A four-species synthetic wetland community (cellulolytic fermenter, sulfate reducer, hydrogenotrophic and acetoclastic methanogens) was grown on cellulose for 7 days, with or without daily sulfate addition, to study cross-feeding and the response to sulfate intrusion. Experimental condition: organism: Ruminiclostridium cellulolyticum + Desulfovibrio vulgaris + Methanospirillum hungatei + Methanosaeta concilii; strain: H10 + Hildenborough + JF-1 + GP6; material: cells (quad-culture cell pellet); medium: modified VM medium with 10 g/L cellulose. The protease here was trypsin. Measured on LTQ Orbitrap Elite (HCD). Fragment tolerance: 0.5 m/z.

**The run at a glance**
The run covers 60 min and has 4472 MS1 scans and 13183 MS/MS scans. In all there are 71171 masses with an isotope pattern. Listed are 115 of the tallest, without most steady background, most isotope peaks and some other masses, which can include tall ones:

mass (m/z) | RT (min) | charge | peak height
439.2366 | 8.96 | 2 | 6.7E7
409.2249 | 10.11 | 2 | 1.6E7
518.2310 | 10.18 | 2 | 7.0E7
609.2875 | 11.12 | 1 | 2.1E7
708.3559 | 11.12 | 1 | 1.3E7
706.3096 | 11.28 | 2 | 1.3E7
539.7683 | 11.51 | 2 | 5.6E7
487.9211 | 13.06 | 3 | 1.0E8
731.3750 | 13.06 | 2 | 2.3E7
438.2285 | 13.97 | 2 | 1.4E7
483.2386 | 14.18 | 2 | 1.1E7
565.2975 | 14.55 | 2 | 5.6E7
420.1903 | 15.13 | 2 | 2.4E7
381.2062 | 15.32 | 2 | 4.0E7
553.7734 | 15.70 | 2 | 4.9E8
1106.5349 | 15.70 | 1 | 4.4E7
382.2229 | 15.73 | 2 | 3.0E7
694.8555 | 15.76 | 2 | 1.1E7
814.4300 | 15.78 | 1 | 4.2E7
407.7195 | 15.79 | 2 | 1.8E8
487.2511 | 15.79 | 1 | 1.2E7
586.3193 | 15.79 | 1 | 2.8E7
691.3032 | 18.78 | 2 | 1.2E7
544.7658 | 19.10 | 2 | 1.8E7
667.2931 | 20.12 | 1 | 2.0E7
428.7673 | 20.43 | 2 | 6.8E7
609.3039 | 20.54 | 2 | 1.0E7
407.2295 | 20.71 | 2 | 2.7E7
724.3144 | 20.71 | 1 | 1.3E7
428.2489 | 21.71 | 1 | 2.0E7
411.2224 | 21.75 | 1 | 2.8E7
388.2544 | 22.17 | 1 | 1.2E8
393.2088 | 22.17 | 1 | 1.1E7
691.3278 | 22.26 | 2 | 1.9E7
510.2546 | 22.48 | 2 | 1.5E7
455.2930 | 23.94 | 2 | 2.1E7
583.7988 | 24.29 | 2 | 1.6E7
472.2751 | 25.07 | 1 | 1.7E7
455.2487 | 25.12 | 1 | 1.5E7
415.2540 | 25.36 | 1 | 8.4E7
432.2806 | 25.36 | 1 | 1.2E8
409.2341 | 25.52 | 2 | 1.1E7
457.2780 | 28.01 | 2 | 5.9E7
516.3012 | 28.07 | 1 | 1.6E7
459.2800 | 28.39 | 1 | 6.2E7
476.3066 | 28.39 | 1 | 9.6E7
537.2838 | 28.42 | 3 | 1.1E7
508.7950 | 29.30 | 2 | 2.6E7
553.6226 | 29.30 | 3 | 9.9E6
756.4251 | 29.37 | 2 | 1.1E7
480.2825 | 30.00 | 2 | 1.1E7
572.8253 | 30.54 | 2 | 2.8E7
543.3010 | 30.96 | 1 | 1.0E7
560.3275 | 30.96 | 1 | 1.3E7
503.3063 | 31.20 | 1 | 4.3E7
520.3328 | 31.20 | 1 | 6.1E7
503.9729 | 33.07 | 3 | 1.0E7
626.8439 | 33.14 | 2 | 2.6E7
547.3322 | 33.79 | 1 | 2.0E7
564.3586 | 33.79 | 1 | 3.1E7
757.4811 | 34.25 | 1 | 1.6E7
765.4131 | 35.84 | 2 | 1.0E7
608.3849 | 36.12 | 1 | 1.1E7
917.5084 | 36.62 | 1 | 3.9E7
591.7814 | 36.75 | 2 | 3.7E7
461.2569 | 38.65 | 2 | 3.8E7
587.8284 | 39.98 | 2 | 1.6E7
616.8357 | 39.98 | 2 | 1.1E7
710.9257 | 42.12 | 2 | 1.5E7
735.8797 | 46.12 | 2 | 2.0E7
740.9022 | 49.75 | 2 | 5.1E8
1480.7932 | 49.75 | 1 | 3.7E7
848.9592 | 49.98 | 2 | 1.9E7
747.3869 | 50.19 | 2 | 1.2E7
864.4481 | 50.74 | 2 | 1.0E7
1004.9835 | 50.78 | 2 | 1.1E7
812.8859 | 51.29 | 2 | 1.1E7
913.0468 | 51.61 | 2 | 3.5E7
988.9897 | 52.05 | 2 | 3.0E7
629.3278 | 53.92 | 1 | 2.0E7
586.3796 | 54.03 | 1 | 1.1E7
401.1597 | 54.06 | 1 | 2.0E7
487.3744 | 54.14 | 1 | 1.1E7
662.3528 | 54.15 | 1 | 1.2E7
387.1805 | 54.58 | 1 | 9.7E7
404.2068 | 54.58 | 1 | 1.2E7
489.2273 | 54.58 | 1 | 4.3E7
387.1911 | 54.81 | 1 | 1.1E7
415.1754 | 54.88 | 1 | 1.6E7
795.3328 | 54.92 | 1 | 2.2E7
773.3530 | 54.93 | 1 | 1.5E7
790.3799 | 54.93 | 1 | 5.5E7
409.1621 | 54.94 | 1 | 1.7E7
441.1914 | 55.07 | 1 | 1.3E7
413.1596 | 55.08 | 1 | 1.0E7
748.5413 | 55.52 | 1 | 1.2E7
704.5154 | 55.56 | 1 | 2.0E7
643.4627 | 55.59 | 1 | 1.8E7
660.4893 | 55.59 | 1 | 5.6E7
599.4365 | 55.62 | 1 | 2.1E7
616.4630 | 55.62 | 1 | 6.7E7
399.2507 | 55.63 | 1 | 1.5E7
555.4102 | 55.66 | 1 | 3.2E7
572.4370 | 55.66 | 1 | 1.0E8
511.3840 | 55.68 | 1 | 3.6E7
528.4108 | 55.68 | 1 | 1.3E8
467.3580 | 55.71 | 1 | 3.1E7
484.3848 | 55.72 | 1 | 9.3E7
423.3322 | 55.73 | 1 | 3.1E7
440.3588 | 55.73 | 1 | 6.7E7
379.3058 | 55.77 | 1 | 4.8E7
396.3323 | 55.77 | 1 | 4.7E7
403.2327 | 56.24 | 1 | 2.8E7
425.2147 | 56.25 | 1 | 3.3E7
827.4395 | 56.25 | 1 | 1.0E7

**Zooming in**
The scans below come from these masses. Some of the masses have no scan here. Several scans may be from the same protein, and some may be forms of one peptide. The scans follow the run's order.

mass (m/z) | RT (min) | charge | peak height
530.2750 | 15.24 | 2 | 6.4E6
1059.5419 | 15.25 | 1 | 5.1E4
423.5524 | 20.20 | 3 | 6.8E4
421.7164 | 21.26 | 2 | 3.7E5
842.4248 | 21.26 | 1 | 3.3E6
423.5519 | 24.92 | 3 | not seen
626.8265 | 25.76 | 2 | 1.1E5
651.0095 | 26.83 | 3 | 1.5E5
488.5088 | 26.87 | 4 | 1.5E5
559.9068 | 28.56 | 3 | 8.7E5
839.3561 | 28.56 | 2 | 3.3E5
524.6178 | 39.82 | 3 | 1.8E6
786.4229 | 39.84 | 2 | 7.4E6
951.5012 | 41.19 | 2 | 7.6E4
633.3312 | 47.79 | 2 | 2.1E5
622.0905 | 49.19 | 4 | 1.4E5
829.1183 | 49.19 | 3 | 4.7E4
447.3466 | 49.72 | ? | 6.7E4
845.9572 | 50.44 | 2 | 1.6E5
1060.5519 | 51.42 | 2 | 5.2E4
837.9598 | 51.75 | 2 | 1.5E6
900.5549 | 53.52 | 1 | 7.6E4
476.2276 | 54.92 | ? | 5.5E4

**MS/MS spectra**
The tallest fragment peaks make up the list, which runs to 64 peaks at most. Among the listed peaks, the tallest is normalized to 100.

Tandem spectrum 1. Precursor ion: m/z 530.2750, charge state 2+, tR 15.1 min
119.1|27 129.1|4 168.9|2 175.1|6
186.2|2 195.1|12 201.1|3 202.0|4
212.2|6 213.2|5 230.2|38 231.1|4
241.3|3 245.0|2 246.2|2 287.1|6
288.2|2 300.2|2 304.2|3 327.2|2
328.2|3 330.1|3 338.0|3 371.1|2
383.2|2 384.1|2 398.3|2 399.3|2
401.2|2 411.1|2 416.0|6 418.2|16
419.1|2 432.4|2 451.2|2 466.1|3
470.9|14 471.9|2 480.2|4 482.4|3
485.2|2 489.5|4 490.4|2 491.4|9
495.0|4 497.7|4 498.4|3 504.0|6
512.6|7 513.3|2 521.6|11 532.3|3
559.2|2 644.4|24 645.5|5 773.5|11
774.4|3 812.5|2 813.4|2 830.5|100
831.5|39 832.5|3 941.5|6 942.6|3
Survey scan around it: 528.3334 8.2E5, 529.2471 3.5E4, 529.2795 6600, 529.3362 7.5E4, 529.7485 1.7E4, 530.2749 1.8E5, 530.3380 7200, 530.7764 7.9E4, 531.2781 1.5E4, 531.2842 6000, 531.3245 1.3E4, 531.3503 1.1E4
ID: TQGELLNER
Confidence: 99%
Source protein: M18 family aminopeptidase (Ccel_1926, B8I3D1)
Fragment ions: y1 175.1, a2 202.0, b2-H2O 212.2, b2 230.2, y2 304.2, y3-NH3 401.2, y3 418.2, y3 M+1 419.1, y8-H2O++ 470.9, precursor-H2O++ 521.6, y5 644.4, y5 M+1 645.5, y6 773.5, y6 M+1 774.4, y7 830.5, y7 M+1 831.5, y8-NH3 941.5, y8-NH3 M+1 942.6

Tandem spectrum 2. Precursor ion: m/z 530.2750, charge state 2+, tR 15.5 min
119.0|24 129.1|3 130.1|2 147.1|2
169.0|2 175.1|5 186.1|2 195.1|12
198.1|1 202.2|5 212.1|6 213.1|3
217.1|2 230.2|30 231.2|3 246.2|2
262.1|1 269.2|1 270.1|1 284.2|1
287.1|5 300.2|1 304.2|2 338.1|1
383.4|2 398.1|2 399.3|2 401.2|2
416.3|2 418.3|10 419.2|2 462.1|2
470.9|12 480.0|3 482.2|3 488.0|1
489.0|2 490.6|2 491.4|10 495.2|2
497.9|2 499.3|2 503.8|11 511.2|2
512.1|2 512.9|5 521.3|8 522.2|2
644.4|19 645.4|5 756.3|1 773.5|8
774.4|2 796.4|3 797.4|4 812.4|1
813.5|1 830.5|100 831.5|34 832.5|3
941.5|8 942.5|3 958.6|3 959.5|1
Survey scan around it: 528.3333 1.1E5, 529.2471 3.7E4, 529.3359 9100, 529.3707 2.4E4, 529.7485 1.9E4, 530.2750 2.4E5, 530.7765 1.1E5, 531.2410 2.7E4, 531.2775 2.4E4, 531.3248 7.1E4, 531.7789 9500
The same precursor as scan 1 and at about the same time. Recurring here: scan 1's b2, y1, y2, y3, y5, y6 and y7.
ID: TQGELLNER
Confidence: 99%
Source protein: M18 family aminopeptidase (Ccel_1926, B8I3D1)
Fragment ions: y1 175.1, a2 202.2, b2-H2O 212.1, b2 230.2, y2 304.2, y3 418.3, y3 M+1 419.2, y8-H2O++ 470.9, y8++ 480.0, precursor-H2O++ 521.3, y5 644.4, y5 M+1 645.4, y6 773.5, y6 M+1 774.4, y7 830.5, y7 M+1 831.5, y8-NH3 941.5, y8-NH3 M+1 942.5, y8 958.6, y8 M+1 959.5

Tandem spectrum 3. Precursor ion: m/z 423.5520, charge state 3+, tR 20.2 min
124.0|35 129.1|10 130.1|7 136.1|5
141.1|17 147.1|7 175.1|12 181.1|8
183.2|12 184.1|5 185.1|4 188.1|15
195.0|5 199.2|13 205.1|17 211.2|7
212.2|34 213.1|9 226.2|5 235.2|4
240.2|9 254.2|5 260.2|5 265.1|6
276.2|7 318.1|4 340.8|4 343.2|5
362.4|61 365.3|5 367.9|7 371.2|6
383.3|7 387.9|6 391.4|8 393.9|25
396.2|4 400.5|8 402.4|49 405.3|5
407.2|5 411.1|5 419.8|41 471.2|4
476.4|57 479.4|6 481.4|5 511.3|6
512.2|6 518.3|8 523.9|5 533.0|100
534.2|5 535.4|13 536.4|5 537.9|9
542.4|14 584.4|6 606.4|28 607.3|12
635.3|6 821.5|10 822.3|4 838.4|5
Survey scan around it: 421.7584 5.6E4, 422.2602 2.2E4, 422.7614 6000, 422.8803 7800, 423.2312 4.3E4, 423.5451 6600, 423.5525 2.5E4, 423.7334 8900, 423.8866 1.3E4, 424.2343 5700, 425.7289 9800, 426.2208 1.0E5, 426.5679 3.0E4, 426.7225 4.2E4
ID: GM(+15.99)LIDATYGRR
Confidence: 99%
Source protein: Putative regulatory protein Ccel_1792 (Ccel_1792, B8I2Z9)
Fragment ions: Y immonium 136.1, y1 175.1, b2 205.1, y6++ 362.4, y3-NH3 371.2, y7++ 419.8, y8++ 476.4, y9++ 533.0, y10++ 606.4, y7-NH3 821.5, y7-NH3 M+1 822.3, y7 838.4

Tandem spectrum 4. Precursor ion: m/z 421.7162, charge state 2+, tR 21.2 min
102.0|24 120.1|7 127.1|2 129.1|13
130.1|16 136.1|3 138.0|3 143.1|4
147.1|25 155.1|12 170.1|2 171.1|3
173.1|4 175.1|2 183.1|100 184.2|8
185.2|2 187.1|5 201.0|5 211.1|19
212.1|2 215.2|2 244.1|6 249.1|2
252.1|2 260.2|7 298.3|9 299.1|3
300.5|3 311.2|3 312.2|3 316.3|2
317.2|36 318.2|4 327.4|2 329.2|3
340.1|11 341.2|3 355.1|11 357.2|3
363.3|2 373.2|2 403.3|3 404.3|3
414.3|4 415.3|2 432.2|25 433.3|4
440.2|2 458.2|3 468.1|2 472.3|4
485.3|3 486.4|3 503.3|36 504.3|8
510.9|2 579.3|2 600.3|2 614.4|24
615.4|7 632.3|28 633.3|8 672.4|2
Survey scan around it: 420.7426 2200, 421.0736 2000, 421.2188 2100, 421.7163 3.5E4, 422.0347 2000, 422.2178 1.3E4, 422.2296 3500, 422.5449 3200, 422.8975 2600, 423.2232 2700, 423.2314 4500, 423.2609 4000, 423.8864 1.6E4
ID: (-17.03)-QVEADGLK
Confidence: 99%
Source protein: Ketol-acid reductoisomerase (NADP(+)) (ilvC, B8I1T8)
Fragment ions: y1-H2O 129.1, y1-NH3 130.1, y1 147.1, a2 183.1, b2 211.1, y2 260.2, y3 317.2, b3 340.1, y4-H2O 414.3, y4 432.2, y4 M+1 433.3, y5-H2O 485.3, y5 503.3, y5 M+1 504.3, y6-H2O 614.4, y6-H2O M+1 615.4, y6 632.3, y6 M+1 633.3

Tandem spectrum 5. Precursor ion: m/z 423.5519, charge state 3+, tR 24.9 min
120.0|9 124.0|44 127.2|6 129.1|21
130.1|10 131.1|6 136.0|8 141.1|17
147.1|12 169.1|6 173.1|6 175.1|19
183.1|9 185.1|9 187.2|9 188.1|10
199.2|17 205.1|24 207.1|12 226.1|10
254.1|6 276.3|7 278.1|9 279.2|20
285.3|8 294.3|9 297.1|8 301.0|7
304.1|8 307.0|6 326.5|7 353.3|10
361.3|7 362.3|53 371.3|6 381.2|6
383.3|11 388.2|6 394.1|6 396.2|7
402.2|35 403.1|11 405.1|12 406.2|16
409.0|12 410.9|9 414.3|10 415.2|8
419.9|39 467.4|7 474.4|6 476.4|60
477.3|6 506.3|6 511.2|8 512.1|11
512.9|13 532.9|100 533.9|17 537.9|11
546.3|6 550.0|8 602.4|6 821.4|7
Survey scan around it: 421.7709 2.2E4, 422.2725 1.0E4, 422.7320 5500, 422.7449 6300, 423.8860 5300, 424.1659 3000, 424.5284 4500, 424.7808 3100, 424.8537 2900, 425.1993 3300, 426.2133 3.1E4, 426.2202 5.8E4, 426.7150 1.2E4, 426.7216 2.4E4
The same precursor as scan 3, but 5 min later. Shared peaks include scan 3's b2, y1, y6++, y7++, y8++ and y9++.
ID: GM(+15.99)LIDATYGRR
Confidence: 99%
Source protein: Putative regulatory protein Ccel_1792 (Ccel_1792, B8I2Z9)
Fragment ions: Y immonium 136.0, y1 175.1, b2 205.1, y4++ 276.3, y6++ 362.3, y3-NH3 371.3, y3 388.2, y7++ 419.9, y8++ 476.4, y9++ 532.9, b5 546.3

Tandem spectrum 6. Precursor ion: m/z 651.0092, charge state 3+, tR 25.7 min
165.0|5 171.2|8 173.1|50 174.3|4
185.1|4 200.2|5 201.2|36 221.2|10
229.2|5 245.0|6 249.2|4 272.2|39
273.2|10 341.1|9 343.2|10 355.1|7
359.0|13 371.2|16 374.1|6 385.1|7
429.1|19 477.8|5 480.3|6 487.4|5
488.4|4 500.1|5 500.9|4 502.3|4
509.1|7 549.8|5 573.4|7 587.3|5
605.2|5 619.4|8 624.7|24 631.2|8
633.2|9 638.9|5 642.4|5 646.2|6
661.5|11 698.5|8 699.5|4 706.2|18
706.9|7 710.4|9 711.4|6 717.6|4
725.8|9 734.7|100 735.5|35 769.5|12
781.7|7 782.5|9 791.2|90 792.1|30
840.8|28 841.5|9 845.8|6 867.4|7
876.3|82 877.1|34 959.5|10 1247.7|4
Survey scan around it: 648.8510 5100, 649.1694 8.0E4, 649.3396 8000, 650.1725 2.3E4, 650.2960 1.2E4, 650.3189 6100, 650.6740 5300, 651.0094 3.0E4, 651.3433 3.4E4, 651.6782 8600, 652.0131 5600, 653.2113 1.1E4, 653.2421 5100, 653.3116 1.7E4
ID: TVAVIGYGSQGHAHAQNLK
Confidence: 99%
Source protein: Ketol-acid reductoisomerase (NADP(+)) (ilvC, B8I1T8)
Fragment ions: a2 173.1, b2 201.2, b3 272.2, a4 343.2, b4 371.2, y3 374.1, y4 502.3, y5 573.4, y12++ 624.7, y13++ 706.2, y6 710.4, y14++ 734.7, y15++ 791.2, y16++ 840.8, y17++ 876.3, b10-NH3 959.5, y12 1247.7

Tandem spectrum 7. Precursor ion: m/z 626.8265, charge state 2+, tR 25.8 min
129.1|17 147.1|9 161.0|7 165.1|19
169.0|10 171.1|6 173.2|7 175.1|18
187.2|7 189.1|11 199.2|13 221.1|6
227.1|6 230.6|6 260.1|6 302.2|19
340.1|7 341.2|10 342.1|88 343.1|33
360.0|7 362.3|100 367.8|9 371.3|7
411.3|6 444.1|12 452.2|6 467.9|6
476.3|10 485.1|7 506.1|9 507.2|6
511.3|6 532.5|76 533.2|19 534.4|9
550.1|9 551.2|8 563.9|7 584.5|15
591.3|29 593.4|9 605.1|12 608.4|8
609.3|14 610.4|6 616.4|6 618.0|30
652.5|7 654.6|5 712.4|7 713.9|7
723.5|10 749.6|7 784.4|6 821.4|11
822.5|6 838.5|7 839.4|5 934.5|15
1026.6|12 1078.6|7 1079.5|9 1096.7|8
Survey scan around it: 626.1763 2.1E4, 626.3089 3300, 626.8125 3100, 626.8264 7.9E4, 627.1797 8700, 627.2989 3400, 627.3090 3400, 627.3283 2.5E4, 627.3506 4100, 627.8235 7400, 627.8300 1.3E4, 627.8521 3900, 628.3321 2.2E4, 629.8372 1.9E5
Compared with scan 5, the neutral mass is about 16.00 Da lighter. The peaks in common include that scan's y1, y6++, y8++ and y9++. Moved by the same mass: scan 5's b2 to 189.1.
ID: GMLIDATYGRR
Confidence: 99%
Source protein: Putative regulatory protein Ccel_1792 (Ccel_1792, B8I2Z9)
Fragment ions: a2 161.0, b2-H2O 171.1, y1 175.1, b2 189.1, b3 302.2, y6++ 362.3, y3-NH3 371.3, y8++ 476.3, y9++ 532.5, precursor-H2O++ 618.0, y5 652.5, y6 723.5, y7-NH3 821.4, y7-NH3 M+1 822.5, y7 838.5, y8-NH3 934.5, b10 1078.6

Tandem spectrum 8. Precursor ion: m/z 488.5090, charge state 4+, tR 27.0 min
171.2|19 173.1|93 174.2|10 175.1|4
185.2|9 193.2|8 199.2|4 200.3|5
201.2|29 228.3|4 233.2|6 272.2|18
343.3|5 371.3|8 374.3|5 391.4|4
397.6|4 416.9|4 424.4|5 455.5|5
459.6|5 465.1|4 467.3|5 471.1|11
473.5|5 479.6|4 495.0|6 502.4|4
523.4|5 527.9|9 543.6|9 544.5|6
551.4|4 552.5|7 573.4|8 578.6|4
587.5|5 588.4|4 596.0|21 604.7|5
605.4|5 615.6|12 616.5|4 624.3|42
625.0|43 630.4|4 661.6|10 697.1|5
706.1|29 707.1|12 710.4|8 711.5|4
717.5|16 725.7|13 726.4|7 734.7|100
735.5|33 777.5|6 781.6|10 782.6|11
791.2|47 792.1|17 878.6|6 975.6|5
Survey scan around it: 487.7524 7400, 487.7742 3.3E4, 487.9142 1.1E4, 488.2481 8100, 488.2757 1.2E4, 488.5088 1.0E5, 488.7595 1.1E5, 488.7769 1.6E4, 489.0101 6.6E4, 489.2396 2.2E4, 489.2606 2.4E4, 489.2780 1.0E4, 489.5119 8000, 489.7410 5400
The same neutral mass as scan 6, at another charge. Recurring here: scan 6's y3, y4, y5, y6, y12++, y13++, y14++ and y15++.
ID: TVAVIGYGSQGHAHAQNLK
Confidence: 99%
Source protein: Ketol-acid reductoisomerase (NADP(+)) (ilvC, B8I1T8)
Fragment ions: a2 173.1, b2 201.2, b3 272.2, b4 371.3, y3 374.3, y13+++ 471.1, y4 502.4, b6-H2O 523.4, y15+++ 527.9, y10++ 552.5, y5 573.4, y11++ 596.0, y12++ 624.3, y13++ 706.1, y6 710.4, y6 M+1 711.5, b15++ or y14-H2O++ 725.7, y14++ 734.7, y7 781.6, y15++ 791.2, y9 975.6

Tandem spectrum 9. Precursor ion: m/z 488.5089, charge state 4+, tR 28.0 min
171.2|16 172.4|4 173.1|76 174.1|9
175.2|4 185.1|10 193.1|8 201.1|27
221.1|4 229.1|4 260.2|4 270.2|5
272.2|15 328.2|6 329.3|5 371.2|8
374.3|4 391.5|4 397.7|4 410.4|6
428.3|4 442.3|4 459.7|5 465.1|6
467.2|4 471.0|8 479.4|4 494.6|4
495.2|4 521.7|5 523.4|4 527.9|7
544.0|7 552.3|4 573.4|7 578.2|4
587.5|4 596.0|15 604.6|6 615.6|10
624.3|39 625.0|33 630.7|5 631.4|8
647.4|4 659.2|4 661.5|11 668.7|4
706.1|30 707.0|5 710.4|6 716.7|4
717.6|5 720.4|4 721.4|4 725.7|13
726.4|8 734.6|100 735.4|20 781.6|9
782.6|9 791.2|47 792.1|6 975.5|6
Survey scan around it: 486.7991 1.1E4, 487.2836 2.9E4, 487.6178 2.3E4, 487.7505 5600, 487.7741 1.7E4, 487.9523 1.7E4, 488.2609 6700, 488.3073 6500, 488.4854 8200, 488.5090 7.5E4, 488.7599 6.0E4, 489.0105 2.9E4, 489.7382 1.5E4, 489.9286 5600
The same precursor as scan 8. The peaks in common include scan 8's y9, y10++, y11++, y12++, y13++, y13+++, y14++ and y15++.
ID: TVAVIGYGSQGHAHAQNLK
Confidence: 99%
Source protein: Ketol-acid reductoisomerase (NADP(+)) (ilvC, B8I1T8)
Fragment ions: a2 173.1, b2 201.1, y2 260.2, b3 272.2, b4 371.2, y3 374.3, y13+++ 471.0, b6-H2O 523.4, y10++ 552.3, y5 573.4, y11++ 596.0, y12-H2O++ 615.6, y12++ 624.3, y13++ 706.1, y6 710.4, b15++ or y14-H2O++ 725.7, y14++ 734.6, y7 781.6, y15++ 791.2, y9 975.5

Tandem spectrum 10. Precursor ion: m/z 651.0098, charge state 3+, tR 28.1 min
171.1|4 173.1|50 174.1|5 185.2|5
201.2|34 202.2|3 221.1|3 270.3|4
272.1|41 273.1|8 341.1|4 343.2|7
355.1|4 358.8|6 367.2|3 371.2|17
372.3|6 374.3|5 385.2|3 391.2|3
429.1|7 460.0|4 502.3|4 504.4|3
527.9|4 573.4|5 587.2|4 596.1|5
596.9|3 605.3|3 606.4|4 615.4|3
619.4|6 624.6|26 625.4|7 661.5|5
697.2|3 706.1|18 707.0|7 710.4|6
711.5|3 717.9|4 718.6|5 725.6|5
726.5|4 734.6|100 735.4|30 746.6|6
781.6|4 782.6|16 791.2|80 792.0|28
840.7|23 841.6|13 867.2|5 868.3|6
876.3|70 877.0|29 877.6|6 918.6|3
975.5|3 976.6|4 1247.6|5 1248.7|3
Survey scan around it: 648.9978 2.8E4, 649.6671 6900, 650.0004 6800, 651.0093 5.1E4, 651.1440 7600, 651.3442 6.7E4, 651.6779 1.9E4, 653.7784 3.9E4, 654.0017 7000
Same neutral mass as scan 8, in a different charge state. Shared peaks include scan 8's y6, y7, y9, y11++, y12++, y13++, y14++ and y15++.
ID: TVAVIGYGSQGHAHAQNLK
Confidence: 99%
Source protein: Ketol-acid reductoisomerase (NADP(+)) (ilvC, B8I1T8)
Fragment ions: a2 173.1, b2 201.2, b3 272.1, b4 371.2, b4 M+1 372.3, y3 374.3, y4 502.3, y5 573.4, y11++ 596.1, y12++ 624.6, y13++ 706.1, y6 710.4, y6 M+1 711.5, y14++ 734.6, y7 781.6, y15++ 791.2, y16++ 840.7, y17++ 876.3, y8 918.6, y9 975.5, b10 976.6, y12 1247.6, y12 M+1 1248.7

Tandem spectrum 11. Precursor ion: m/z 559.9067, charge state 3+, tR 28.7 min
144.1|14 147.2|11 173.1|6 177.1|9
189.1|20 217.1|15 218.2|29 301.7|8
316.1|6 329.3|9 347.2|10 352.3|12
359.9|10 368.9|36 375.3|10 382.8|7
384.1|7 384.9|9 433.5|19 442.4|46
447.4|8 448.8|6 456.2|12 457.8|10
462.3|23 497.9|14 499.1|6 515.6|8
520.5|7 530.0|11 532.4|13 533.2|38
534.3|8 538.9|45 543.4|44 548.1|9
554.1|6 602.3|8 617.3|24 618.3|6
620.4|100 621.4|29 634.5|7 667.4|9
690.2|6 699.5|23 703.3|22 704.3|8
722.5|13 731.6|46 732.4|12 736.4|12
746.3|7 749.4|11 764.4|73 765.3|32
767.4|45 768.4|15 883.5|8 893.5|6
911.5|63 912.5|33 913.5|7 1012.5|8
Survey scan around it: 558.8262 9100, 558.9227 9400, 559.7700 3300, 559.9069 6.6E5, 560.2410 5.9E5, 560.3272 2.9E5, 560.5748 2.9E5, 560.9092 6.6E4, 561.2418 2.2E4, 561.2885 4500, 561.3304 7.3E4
ID: DTERDFFM(+15.99)SADEAK
Confidence: 99%
Source protein: ATP-dependent Clp protease proteolytic subunit (clpP, B8I8F5)
Fragment ions: y1 147.2, a2 189.1, b2 217.1, y2 218.2, y3 347.2, y7-H2O++ 375.3, b6++ 382.8, y7++ 384.1, b7-H2O++ 447.4, y8-H2O++ 448.8, b7++ 456.2, y8++ 457.8, y4 462.3, b8++ 530.0, y5 533.2, y5 M+1 534.3, precursor-H2O+++ 554.1, y6-H2O 602.3, b5 617.3, b5 M+1 618.3, y6 620.4, y6 M+1 621.4, y12-H2O++ or b12-NH3++ 722.5, y12++ 731.6, a6 736.4, b6-H2O 746.3, y7-H2O 749.4, b6 764.4, b6 M+1 765.3, y7 767.4, y7 M+1 768.4, b7-H2O 893.5, b7 911.5, b7 M+1 912.5

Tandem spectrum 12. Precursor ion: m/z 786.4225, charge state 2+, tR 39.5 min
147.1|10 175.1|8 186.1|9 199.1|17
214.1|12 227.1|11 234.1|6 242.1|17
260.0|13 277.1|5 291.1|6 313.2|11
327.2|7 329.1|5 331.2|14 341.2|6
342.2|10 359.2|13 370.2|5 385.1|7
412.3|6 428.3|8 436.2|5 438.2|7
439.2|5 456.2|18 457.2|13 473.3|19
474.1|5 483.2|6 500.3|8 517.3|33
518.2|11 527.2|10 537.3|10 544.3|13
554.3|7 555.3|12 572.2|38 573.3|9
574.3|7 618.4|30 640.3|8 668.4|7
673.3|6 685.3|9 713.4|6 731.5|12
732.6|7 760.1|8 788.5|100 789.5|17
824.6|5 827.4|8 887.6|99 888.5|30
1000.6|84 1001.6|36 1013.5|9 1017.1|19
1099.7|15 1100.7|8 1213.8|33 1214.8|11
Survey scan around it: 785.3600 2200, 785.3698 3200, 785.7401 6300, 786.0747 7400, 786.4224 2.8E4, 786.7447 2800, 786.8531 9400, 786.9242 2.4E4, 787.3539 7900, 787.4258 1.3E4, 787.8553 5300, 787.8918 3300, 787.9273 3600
ID: DSGVNVIVGLTPSSAR
Confidence: 99%
Source protein: Ketol-acid reductoisomerase (NADP(+)) (ilvC, B8I1T8)
Fragment ions: a2 or y1 175.1, b2-NH3 186.1, b3-H2O 242.1, b3 260.0, a4 331.2, b4-H2O 341.2, b4-NH3 342.2, b4 359.2, b5-NH3 456.2, b5 473.3, b5 M+1 474.1, y5-NH3 500.3, y5 517.3, y5 M+1 518.2, a6 544.3, b6-H2O 554.3, b6-NH3 555.3, b6 572.2, b6 M+1 573.3, y6 618.4, b7-NH3 668.4, b7 or y14++ 685.3, y7-H2O 713.4, y7 731.5, y7 M+1 732.6, y8 788.5, y8 M+1 789.5, y9 887.6, y9 M+1 888.5, y10 1000.6, y10 M+1 1001.6, y11 1099.7, y11 M+1 1100.7, y12 1213.8, y12 M+1 1214.8

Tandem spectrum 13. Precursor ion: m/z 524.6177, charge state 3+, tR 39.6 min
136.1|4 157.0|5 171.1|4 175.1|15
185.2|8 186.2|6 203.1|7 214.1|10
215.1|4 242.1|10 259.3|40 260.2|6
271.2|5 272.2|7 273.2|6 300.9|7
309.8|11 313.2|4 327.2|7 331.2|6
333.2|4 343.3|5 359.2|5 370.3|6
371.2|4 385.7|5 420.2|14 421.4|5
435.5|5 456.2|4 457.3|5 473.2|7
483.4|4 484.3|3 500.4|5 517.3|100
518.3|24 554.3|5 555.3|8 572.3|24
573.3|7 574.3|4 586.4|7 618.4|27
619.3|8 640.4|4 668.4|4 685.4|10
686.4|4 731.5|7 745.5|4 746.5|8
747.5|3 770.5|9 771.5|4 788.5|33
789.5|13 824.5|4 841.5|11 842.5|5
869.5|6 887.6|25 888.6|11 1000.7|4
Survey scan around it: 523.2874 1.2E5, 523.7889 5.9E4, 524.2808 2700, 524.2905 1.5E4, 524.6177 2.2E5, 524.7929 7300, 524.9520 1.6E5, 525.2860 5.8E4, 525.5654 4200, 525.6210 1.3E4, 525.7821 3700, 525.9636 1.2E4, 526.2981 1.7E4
Same neutral mass as scan 12, at another charge and at about the same time. The peaks in common include that scan's b5, b6, y5, y6, y7, y8, y9 and y10.
ID: DSGVNVIVGLTPSSAR
Confidence: 99%
Source protein: Ketol-acid reductoisomerase (NADP(+)) (ilvC, B8I1T8)
Fragment ions: y1 175.1, b2-H2O 185.2, b2 203.1, b3-H2O 242.1, y5++ 259.3, y6++ 309.8, a4 331.2, y3 333.2, b4 359.2, y4 420.2, b5-NH3 456.2, b5 473.2, y5 517.3, y5 M+1 518.3, b6-H2O 554.3, b6-NH3 555.3, b6 572.3, b6 M+1 573.3, y6 618.4, y6 M+1 619.3, b7-NH3 668.4, b7 685.4, b7 M+1 686.4, y7 731.5, y8-H2O 770.5, y8 788.5, y8 M+1 789.5, b9-NH3 824.5, b9 841.5, b9 M+1 842.5, y9-H2O 869.5, y9 887.6, y9 M+1 888.6, y10 1000.7

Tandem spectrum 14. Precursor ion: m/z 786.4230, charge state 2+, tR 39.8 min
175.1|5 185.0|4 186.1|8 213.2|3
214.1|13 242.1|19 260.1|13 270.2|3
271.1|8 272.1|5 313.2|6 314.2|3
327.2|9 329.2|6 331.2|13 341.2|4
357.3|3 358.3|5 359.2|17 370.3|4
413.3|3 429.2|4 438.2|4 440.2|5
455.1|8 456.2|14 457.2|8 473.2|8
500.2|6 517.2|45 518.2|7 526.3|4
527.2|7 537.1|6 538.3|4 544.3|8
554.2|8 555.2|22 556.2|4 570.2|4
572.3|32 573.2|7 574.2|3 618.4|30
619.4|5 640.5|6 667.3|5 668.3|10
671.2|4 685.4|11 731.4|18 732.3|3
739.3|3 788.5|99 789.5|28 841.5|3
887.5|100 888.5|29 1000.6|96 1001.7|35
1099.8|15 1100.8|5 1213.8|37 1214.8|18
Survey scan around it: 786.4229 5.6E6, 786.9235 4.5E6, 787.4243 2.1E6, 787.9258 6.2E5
Same neutral mass as scan 13, in a different charge state and at about the same time. The peaks in common include scan 13's b7, b9, y5, y6, y7, y8, y9 and y10.
ID: DSGVNVIVGLTPSSAR
Confidence: 99%
Source protein: Ketol-acid reductoisomerase (NADP(+)) (ilvC, B8I1T8)
Fragment ions: b2-H2O 185.0, b3-H2O 242.1, b3 260.1, a4 331.2, b4-H2O 341.2, b4 359.2, b5-H2O 455.1, b5-NH3 456.2, b5 473.2, y5-NH3 500.2, y5 517.2, y5 M+1 518.2, a6 544.3, b6-H2O 554.2, b6-NH3 555.2, b6-NH3 M+1 556.2, b6 572.3, b6 M+1 573.2, y6 618.4, y6 M+1 619.4, b7-NH3 668.3, b7 685.4, y7 731.4, y7 M+1 732.3, y8 788.5, y8 M+1 789.5, b9 841.5, y9 887.5, y9 M+1 888.5, y10 1000.6, y10 M+1 1001.7, y11 1099.8, y11 M+1 1100.8, y12 1213.8, y12 M+1 1214.8

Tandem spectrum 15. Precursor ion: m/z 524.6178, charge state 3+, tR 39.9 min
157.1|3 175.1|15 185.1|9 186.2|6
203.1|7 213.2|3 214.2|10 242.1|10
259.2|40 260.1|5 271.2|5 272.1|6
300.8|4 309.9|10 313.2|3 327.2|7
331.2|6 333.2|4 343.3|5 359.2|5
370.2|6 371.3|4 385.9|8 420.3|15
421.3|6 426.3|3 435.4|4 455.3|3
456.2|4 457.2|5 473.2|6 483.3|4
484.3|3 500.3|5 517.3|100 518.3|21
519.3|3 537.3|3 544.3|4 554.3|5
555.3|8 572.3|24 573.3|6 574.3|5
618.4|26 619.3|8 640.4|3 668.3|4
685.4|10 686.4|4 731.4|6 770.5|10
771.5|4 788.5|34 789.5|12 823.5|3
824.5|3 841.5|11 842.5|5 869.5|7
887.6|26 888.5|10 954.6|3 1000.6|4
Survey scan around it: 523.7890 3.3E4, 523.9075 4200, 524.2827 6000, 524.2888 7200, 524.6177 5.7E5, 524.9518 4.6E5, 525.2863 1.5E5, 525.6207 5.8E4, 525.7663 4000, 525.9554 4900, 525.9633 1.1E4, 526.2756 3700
The same neutral mass as scan 14, at another charge and at about the same time. Shared peaks include scan 14's b7, b9, y5, y6, y7, y8, y9 and y10.
ID: DSGVNVIVGLTPSSAR
Confidence: 99%
Source protein: Ketol-acid reductoisomerase (NADP(+)) (ilvC, B8I1T8)
Fragment ions: y1 or a2 175.1, b2-H2O 185.1, b2 203.1, b3-H2O 242.1, y5++ 259.2, y6++ 309.9, y3 333.2, b4 359.2, y4 420.3, b5-H2O 455.3, b5-NH3 456.2, b5 473.2, y5-NH3 500.3, y5 517.3, y5 M+1 518.3, a6 544.3, b6-H2O 554.3, b6-NH3 555.3, b6 572.3, b6 M+1 573.3, y6 618.4, y6 M+1 619.3, b7 685.4, b7 M+1 686.4, y7 731.4, y8-H2O 770.5, y8 788.5, y8 M+1 789.5, b9-H2O 823.5, b9-NH3 824.5, b9 841.5, b9 M+1 842.5, y9-H2O 869.5, y9 887.6, y9 M+1 888.5, b10 954.6, y10 1000.6

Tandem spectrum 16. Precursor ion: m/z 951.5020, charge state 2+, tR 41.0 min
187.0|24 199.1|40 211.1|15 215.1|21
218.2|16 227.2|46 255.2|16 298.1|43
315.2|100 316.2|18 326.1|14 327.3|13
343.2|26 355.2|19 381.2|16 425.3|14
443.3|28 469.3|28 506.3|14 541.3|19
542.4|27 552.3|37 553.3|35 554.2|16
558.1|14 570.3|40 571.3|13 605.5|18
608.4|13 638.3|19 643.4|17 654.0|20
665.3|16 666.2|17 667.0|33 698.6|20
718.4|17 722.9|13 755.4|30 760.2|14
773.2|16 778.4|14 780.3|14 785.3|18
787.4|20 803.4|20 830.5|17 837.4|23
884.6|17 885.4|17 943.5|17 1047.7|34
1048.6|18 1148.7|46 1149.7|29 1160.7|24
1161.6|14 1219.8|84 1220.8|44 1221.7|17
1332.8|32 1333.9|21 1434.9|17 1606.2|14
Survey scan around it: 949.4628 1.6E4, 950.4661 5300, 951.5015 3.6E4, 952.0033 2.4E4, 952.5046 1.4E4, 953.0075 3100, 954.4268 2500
ID: none found

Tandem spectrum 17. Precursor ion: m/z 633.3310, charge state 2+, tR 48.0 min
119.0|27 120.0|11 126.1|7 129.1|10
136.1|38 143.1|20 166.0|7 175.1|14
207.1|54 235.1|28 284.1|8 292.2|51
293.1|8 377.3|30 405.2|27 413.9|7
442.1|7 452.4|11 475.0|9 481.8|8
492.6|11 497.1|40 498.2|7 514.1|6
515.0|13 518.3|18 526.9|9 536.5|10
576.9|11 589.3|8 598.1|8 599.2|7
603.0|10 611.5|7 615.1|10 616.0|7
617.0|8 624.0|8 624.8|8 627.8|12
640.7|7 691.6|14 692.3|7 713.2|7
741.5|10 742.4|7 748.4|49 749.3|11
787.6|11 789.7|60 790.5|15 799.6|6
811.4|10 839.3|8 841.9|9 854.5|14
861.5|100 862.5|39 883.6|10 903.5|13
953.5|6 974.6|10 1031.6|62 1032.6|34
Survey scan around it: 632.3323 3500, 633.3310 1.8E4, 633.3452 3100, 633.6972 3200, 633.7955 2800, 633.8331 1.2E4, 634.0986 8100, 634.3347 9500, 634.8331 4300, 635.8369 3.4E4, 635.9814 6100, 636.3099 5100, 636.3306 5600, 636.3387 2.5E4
ID: AYGIIDDIMVR
Confidence: 99%
Source protein: ATP-dependent Clp protease proteolytic subunit (clpP, B8I8F5)
Fragment ions: Y immonium 136.1, y1 175.1, a2 207.1, b2 235.1, b3 292.2, a4 377.3, b4 or y3 405.2, y4 or b5 518.3, y6 748.4, y6 M+1 749.3, y7 861.5, y7 M+1 862.5, y8 974.6, y9 1031.6, y9 M+1 1032.6

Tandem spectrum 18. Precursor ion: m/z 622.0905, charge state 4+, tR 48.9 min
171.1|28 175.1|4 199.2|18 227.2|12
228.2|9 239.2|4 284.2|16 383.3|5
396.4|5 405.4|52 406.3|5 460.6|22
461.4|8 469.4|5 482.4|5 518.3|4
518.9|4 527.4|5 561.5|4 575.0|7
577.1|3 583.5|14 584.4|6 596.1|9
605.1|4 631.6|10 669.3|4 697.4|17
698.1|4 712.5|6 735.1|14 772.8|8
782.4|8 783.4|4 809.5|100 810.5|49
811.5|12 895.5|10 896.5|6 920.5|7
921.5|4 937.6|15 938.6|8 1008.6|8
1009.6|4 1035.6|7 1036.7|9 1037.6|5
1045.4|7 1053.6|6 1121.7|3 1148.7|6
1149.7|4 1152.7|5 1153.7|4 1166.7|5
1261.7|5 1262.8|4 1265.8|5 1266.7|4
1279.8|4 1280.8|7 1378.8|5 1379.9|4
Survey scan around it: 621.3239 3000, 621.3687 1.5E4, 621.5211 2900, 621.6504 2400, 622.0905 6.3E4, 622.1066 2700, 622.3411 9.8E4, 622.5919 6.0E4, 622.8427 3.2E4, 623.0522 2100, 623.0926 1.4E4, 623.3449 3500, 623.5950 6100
ID: AVIITDSDHIILSAVQPETVAHR
Confidence: 99%
Source protein: Putative regulatory protein Ccel_1792 (Ccel_1792, B8I2Z9)
Fragment ions: b2 171.1, y1 175.1, b4++ 199.2, b3 284.2, y3 383.3, y7++ 405.4, y8++ 469.4, y4 482.4, y9++ 518.9, y5 583.5, y5 M+1 584.4, y16+++ 596.1, y19+++ 697.4, y6 712.5, y20+++ 735.1, y21+++ 772.8, y7 809.5, y7 M+1 810.5, y8 937.6, y8 M+1 938.6, y9 1036.7, y19++ 1045.4, b13 1378.8, b13 M+1 1379.9

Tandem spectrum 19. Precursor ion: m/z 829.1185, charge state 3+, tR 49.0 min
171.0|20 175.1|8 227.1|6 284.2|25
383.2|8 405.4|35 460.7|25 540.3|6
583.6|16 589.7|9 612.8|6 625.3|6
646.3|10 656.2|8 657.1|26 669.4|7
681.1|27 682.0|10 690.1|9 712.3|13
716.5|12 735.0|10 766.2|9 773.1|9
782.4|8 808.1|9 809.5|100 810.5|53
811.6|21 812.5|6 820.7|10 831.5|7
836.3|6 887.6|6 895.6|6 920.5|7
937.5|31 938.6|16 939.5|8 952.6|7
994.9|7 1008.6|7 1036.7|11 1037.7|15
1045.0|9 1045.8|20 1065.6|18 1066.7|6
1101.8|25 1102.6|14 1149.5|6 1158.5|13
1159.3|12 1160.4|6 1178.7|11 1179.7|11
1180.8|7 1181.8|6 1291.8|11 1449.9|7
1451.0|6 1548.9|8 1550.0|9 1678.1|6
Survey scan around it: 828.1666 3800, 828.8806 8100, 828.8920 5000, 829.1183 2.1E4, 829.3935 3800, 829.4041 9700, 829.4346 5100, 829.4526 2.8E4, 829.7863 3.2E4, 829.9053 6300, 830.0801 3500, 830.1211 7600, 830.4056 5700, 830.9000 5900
Same neutral mass as scan 18, at another charge and at about the same time. The peaks in common include that scan's y5, y6, y7, y7++, y8, y9, y19++ and y20+++.
ID: AVIITDSDHIILSAVQPETVAHR
Confidence: 99%
Source protein: Putative regulatory protein Ccel_1792 (Ccel_1792, B8I2Z9)
Fragment ions: b2 171.0, y1 175.1, b3 284.2, y3 383.2, y7++ 405.4, y5 583.6, b11++ or y11-NH3++ 589.7, y17+++ 625.3, b12++ 646.3, b13-H2O++ 681.1, b13++ 690.1, y6 712.3, b14-H2O++ 716.5, y20+++ 735.0, b15-H2O++ 766.2, y7 809.5, y7 M+1 810.5, y15++ 836.3, b17++ 887.6, y8-NH3 920.5, y8 937.5, y8 M+1 938.6, b9 952.6, y18++ 994.9, y9 1036.7, a10 1037.7, y19++ 1045.0, b10 1065.6, b10 M+1 1066.7, y20++ 1101.8, y21++ 1158.5, b11 1178.7, b12 1291.8, b14 1449.9, b14 M+1 1451.0, b15 1548.9, b15 M+1 1550.0

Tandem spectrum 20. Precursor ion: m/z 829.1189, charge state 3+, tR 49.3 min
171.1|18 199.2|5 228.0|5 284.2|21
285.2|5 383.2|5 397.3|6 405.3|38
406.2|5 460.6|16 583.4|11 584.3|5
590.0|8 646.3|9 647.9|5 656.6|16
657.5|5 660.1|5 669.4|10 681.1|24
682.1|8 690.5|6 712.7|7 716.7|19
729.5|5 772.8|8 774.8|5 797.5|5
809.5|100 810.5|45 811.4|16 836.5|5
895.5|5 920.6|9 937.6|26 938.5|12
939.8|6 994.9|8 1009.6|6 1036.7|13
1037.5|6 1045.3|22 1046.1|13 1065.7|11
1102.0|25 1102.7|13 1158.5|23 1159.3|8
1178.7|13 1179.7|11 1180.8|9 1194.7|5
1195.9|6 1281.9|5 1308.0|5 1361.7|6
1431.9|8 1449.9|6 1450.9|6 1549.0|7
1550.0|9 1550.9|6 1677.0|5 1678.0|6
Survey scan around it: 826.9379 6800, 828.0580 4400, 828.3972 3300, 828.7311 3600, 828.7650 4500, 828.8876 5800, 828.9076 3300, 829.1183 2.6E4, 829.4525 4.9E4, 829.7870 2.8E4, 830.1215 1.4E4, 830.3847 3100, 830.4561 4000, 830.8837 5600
The same precursor as scan 19 and at about the same time. Shared peaks include that scan's y7, y7++, y8, y9, y18++, y19++, y20++ and y21++.
ID: AVIITDSDHIILSAVQPETVAHR
Confidence: 99%
Source protein: Putative regulatory protein Ccel_1792 (Ccel_1792, B8I2Z9)
Fragment ions: b2 171.1, b4++ 199.2, b3 284.2, y3 383.2, b4 397.3, y7++ 405.3, y5 583.4, y5 M+1 584.3, b11++ 590.0, b13-H2O++ 681.1, b14-H2O++ 716.7, b8-H2O 797.5, y7 809.5, y7 M+1 810.5, y8-NH3 920.6, y8 937.6, y8 M+1 938.5, y18++ 994.9, y9 1036.7, y9 M+1 1037.5, y19++ 1045.3, b10 1065.7, y20++ 1102.0, y21++ 1158.5, b11 1178.7, b11 M+1 1179.7, y11 1194.7, b14-H2O 1431.9, b14 1449.9, b14 M+1 1450.9, b15 1549.0, b16 1677.0, b16 M+1 1678.0

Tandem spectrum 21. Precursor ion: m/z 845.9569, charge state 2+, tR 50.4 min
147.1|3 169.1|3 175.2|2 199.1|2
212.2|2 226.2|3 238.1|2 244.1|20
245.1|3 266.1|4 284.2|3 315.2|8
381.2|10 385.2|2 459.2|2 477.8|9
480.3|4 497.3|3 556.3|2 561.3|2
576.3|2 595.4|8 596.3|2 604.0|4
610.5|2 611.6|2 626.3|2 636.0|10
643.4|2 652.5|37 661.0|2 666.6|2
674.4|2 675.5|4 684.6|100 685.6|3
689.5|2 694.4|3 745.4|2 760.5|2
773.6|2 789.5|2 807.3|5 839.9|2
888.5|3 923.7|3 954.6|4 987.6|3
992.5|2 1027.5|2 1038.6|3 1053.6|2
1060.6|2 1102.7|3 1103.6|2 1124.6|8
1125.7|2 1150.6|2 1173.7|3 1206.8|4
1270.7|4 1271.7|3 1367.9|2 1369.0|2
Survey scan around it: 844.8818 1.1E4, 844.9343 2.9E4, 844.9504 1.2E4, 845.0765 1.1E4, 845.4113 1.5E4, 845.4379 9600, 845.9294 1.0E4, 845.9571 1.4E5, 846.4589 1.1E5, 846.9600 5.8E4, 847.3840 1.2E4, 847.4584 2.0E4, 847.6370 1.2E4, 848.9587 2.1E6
ID: (-17.03)-QIVPPADVDVIM(+15.99)VAPK
Confidence: 99%
Source protein: Ketol-acid reductoisomerase (NADP(+)) (ilvC, B8I1T8)
Fragment ions: y1 147.1, y2-H2O 226.2, y2 244.1, y3 315.2, y5 561.3, y12++ 636.0, y6 674.4, y13++ 684.6, y7 773.6, y8 888.5, y9 987.6, y11 1173.7, y12 1270.7, y12 M+1 1271.7

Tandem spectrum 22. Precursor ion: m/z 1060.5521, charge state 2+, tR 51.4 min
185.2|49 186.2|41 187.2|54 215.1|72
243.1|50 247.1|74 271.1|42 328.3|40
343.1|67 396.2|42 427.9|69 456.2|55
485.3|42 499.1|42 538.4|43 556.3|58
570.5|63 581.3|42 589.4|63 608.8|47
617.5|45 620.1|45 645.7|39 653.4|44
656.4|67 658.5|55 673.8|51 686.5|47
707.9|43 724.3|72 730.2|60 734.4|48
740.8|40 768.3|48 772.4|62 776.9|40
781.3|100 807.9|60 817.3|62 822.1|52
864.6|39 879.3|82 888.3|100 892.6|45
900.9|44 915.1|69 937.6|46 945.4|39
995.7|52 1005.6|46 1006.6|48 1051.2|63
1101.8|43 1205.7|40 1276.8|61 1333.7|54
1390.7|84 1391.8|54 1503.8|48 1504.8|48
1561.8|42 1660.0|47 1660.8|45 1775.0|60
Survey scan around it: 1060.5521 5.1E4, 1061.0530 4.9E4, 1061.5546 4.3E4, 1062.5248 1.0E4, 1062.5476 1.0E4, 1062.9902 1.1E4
ID: VDLGGGGTIAQHVANLGVDVLD
Confidence: 99%
Source protein: M18 family aminopeptidase (Ccel_1926, B8I3D1)
Fragment ions: a2 187.2, b2 215.1, y2 247.1, b3 328.3, b6 499.1, b7 556.3, y6 617.5, y7 730.2, b13 1205.7, b14 1276.8, b15 1390.7, b15 M+1 1391.8, b16 1503.8, b16 M+1 1504.8, b18 1660.0, b19 1775.0

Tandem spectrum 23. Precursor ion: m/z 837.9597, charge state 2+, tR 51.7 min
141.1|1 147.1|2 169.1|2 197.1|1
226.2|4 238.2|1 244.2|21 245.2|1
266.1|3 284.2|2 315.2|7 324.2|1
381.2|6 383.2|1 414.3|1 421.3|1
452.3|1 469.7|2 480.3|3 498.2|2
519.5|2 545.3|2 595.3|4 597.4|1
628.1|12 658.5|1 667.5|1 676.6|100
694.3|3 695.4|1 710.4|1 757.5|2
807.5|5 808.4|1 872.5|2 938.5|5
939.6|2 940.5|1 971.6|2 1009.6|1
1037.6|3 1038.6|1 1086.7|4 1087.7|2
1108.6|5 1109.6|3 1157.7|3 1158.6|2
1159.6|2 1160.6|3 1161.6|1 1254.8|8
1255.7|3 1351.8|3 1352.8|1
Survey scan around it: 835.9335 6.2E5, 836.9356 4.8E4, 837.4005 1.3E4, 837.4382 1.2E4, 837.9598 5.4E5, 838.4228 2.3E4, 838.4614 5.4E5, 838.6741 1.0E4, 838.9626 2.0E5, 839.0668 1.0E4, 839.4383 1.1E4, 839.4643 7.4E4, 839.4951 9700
Against scan 21, this peptide measures about 15.99 Da lighter. Shared peaks include scan 21's y1, y2 and y3. Shifted by that mass: that scan's y5 to 545.3, y6 to 658.5, y7 to 757.5, y8 to 872.5, y9 to 971.6.
ID: (-17.03)-QIVPPADVDVIMVAPK
Confidence: 99%
Source protein: Ketol-acid reductoisomerase (NADP(+)) (ilvC, B8I1T8)
Fragment ions: y1 147.1, y2-H2O 226.2, y2 244.2, y3 315.2, y5 545.3, y12++ 628.1, y6 658.5, y13++ 676.6, y7 757.5, y8 872.5, y9 971.6, y10 1086.7, y10 M+1 1087.7, y11 1157.7, y11 M+1 1158.6, y12 1254.8, y12 M+1 1255.7, y13 1351.8, y13 M+1 1352.8

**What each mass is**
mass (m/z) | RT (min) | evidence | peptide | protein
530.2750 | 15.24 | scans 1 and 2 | TQGELLNER | M18 family aminopeptidase (B8I3D1)
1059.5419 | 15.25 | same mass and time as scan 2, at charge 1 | TQGELLNER | M18 family aminopeptidase (B8I3D1)
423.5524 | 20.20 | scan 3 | GM(+15.99)LIDATYGRR | Ccel_1792
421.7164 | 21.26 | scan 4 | (-17.03)-QVEADGLK | ilvC
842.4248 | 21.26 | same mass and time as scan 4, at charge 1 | (-17.03)-QVEADGLK | ilvC
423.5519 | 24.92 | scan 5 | GM(+15.99)LIDATYGRR | Ccel_1792
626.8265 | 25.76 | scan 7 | GMLIDATYGRR | Ccel_1792
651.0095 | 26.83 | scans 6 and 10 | TVAVIGYGSQGHAHAQNLK | ilvC
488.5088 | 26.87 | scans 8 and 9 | TVAVIGYGSQGHAHAQNLK | ilvC
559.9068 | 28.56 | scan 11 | DTERDFFM(+15.99)SADEAK | clpP
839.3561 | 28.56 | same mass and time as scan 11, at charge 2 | DTERDFFM(+15.99)SADEAK | clpP
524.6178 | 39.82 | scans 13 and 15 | DSGVNVIVGLTPSSAR | ilvC
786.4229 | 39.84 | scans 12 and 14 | DSGVNVIVGLTPSSAR | ilvC
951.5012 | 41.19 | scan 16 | no label | -
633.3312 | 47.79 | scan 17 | AYGIIDDIMVR | clpP
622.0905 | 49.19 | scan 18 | AVIITDSDHIILSAVQPETVAHR | Ccel_1792
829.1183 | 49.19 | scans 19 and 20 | AVIITDSDHIILSAVQPETVAHR | Ccel_1792
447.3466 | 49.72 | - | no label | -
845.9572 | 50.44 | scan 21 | (-17.03)-QIVPPADVDVIM(+15.99)VAPK | ilvC
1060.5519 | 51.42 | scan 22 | VDLGGGGTIAQHVANLGVDVLD | M18 family aminopeptidase (B8I3D1)
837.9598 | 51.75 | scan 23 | (-17.03)-QIVPPADVDVIMVAPK | ilvC
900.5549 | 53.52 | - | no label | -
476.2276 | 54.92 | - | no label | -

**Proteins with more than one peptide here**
- Scans 1, 2 and 22: 2 peptides of M18 family aminopeptidase (Ccel_1926, B8I3D1). These scans cover residues 6-14 and 421-442 of its 476 residues.
- Scans 3, 5, 7, 18, 19 and 20: 2 peptides of Putative regulatory protein Ccel_1792 (Ccel_1792, B8I2Z9). These scans cover residues 39-49 and 52-74 of its 92 residues.
- Scans 4, 6, 8, 9, 10, 12, 13, 14, 15, 21 and 23: 4 peptides of Ketol-acid reductoisomerase (NADP(+)) (ilvC, B8I1T8). These scans cover residues 19-53, 56-63 and 116-131 of its 331 residues.
- Scans 11 and 17: 2 peptides of ATP-dependent Clp protease proteolytic subunit (clpP, B8I8F5). These scans cover residues 168-192 of its 194 residues.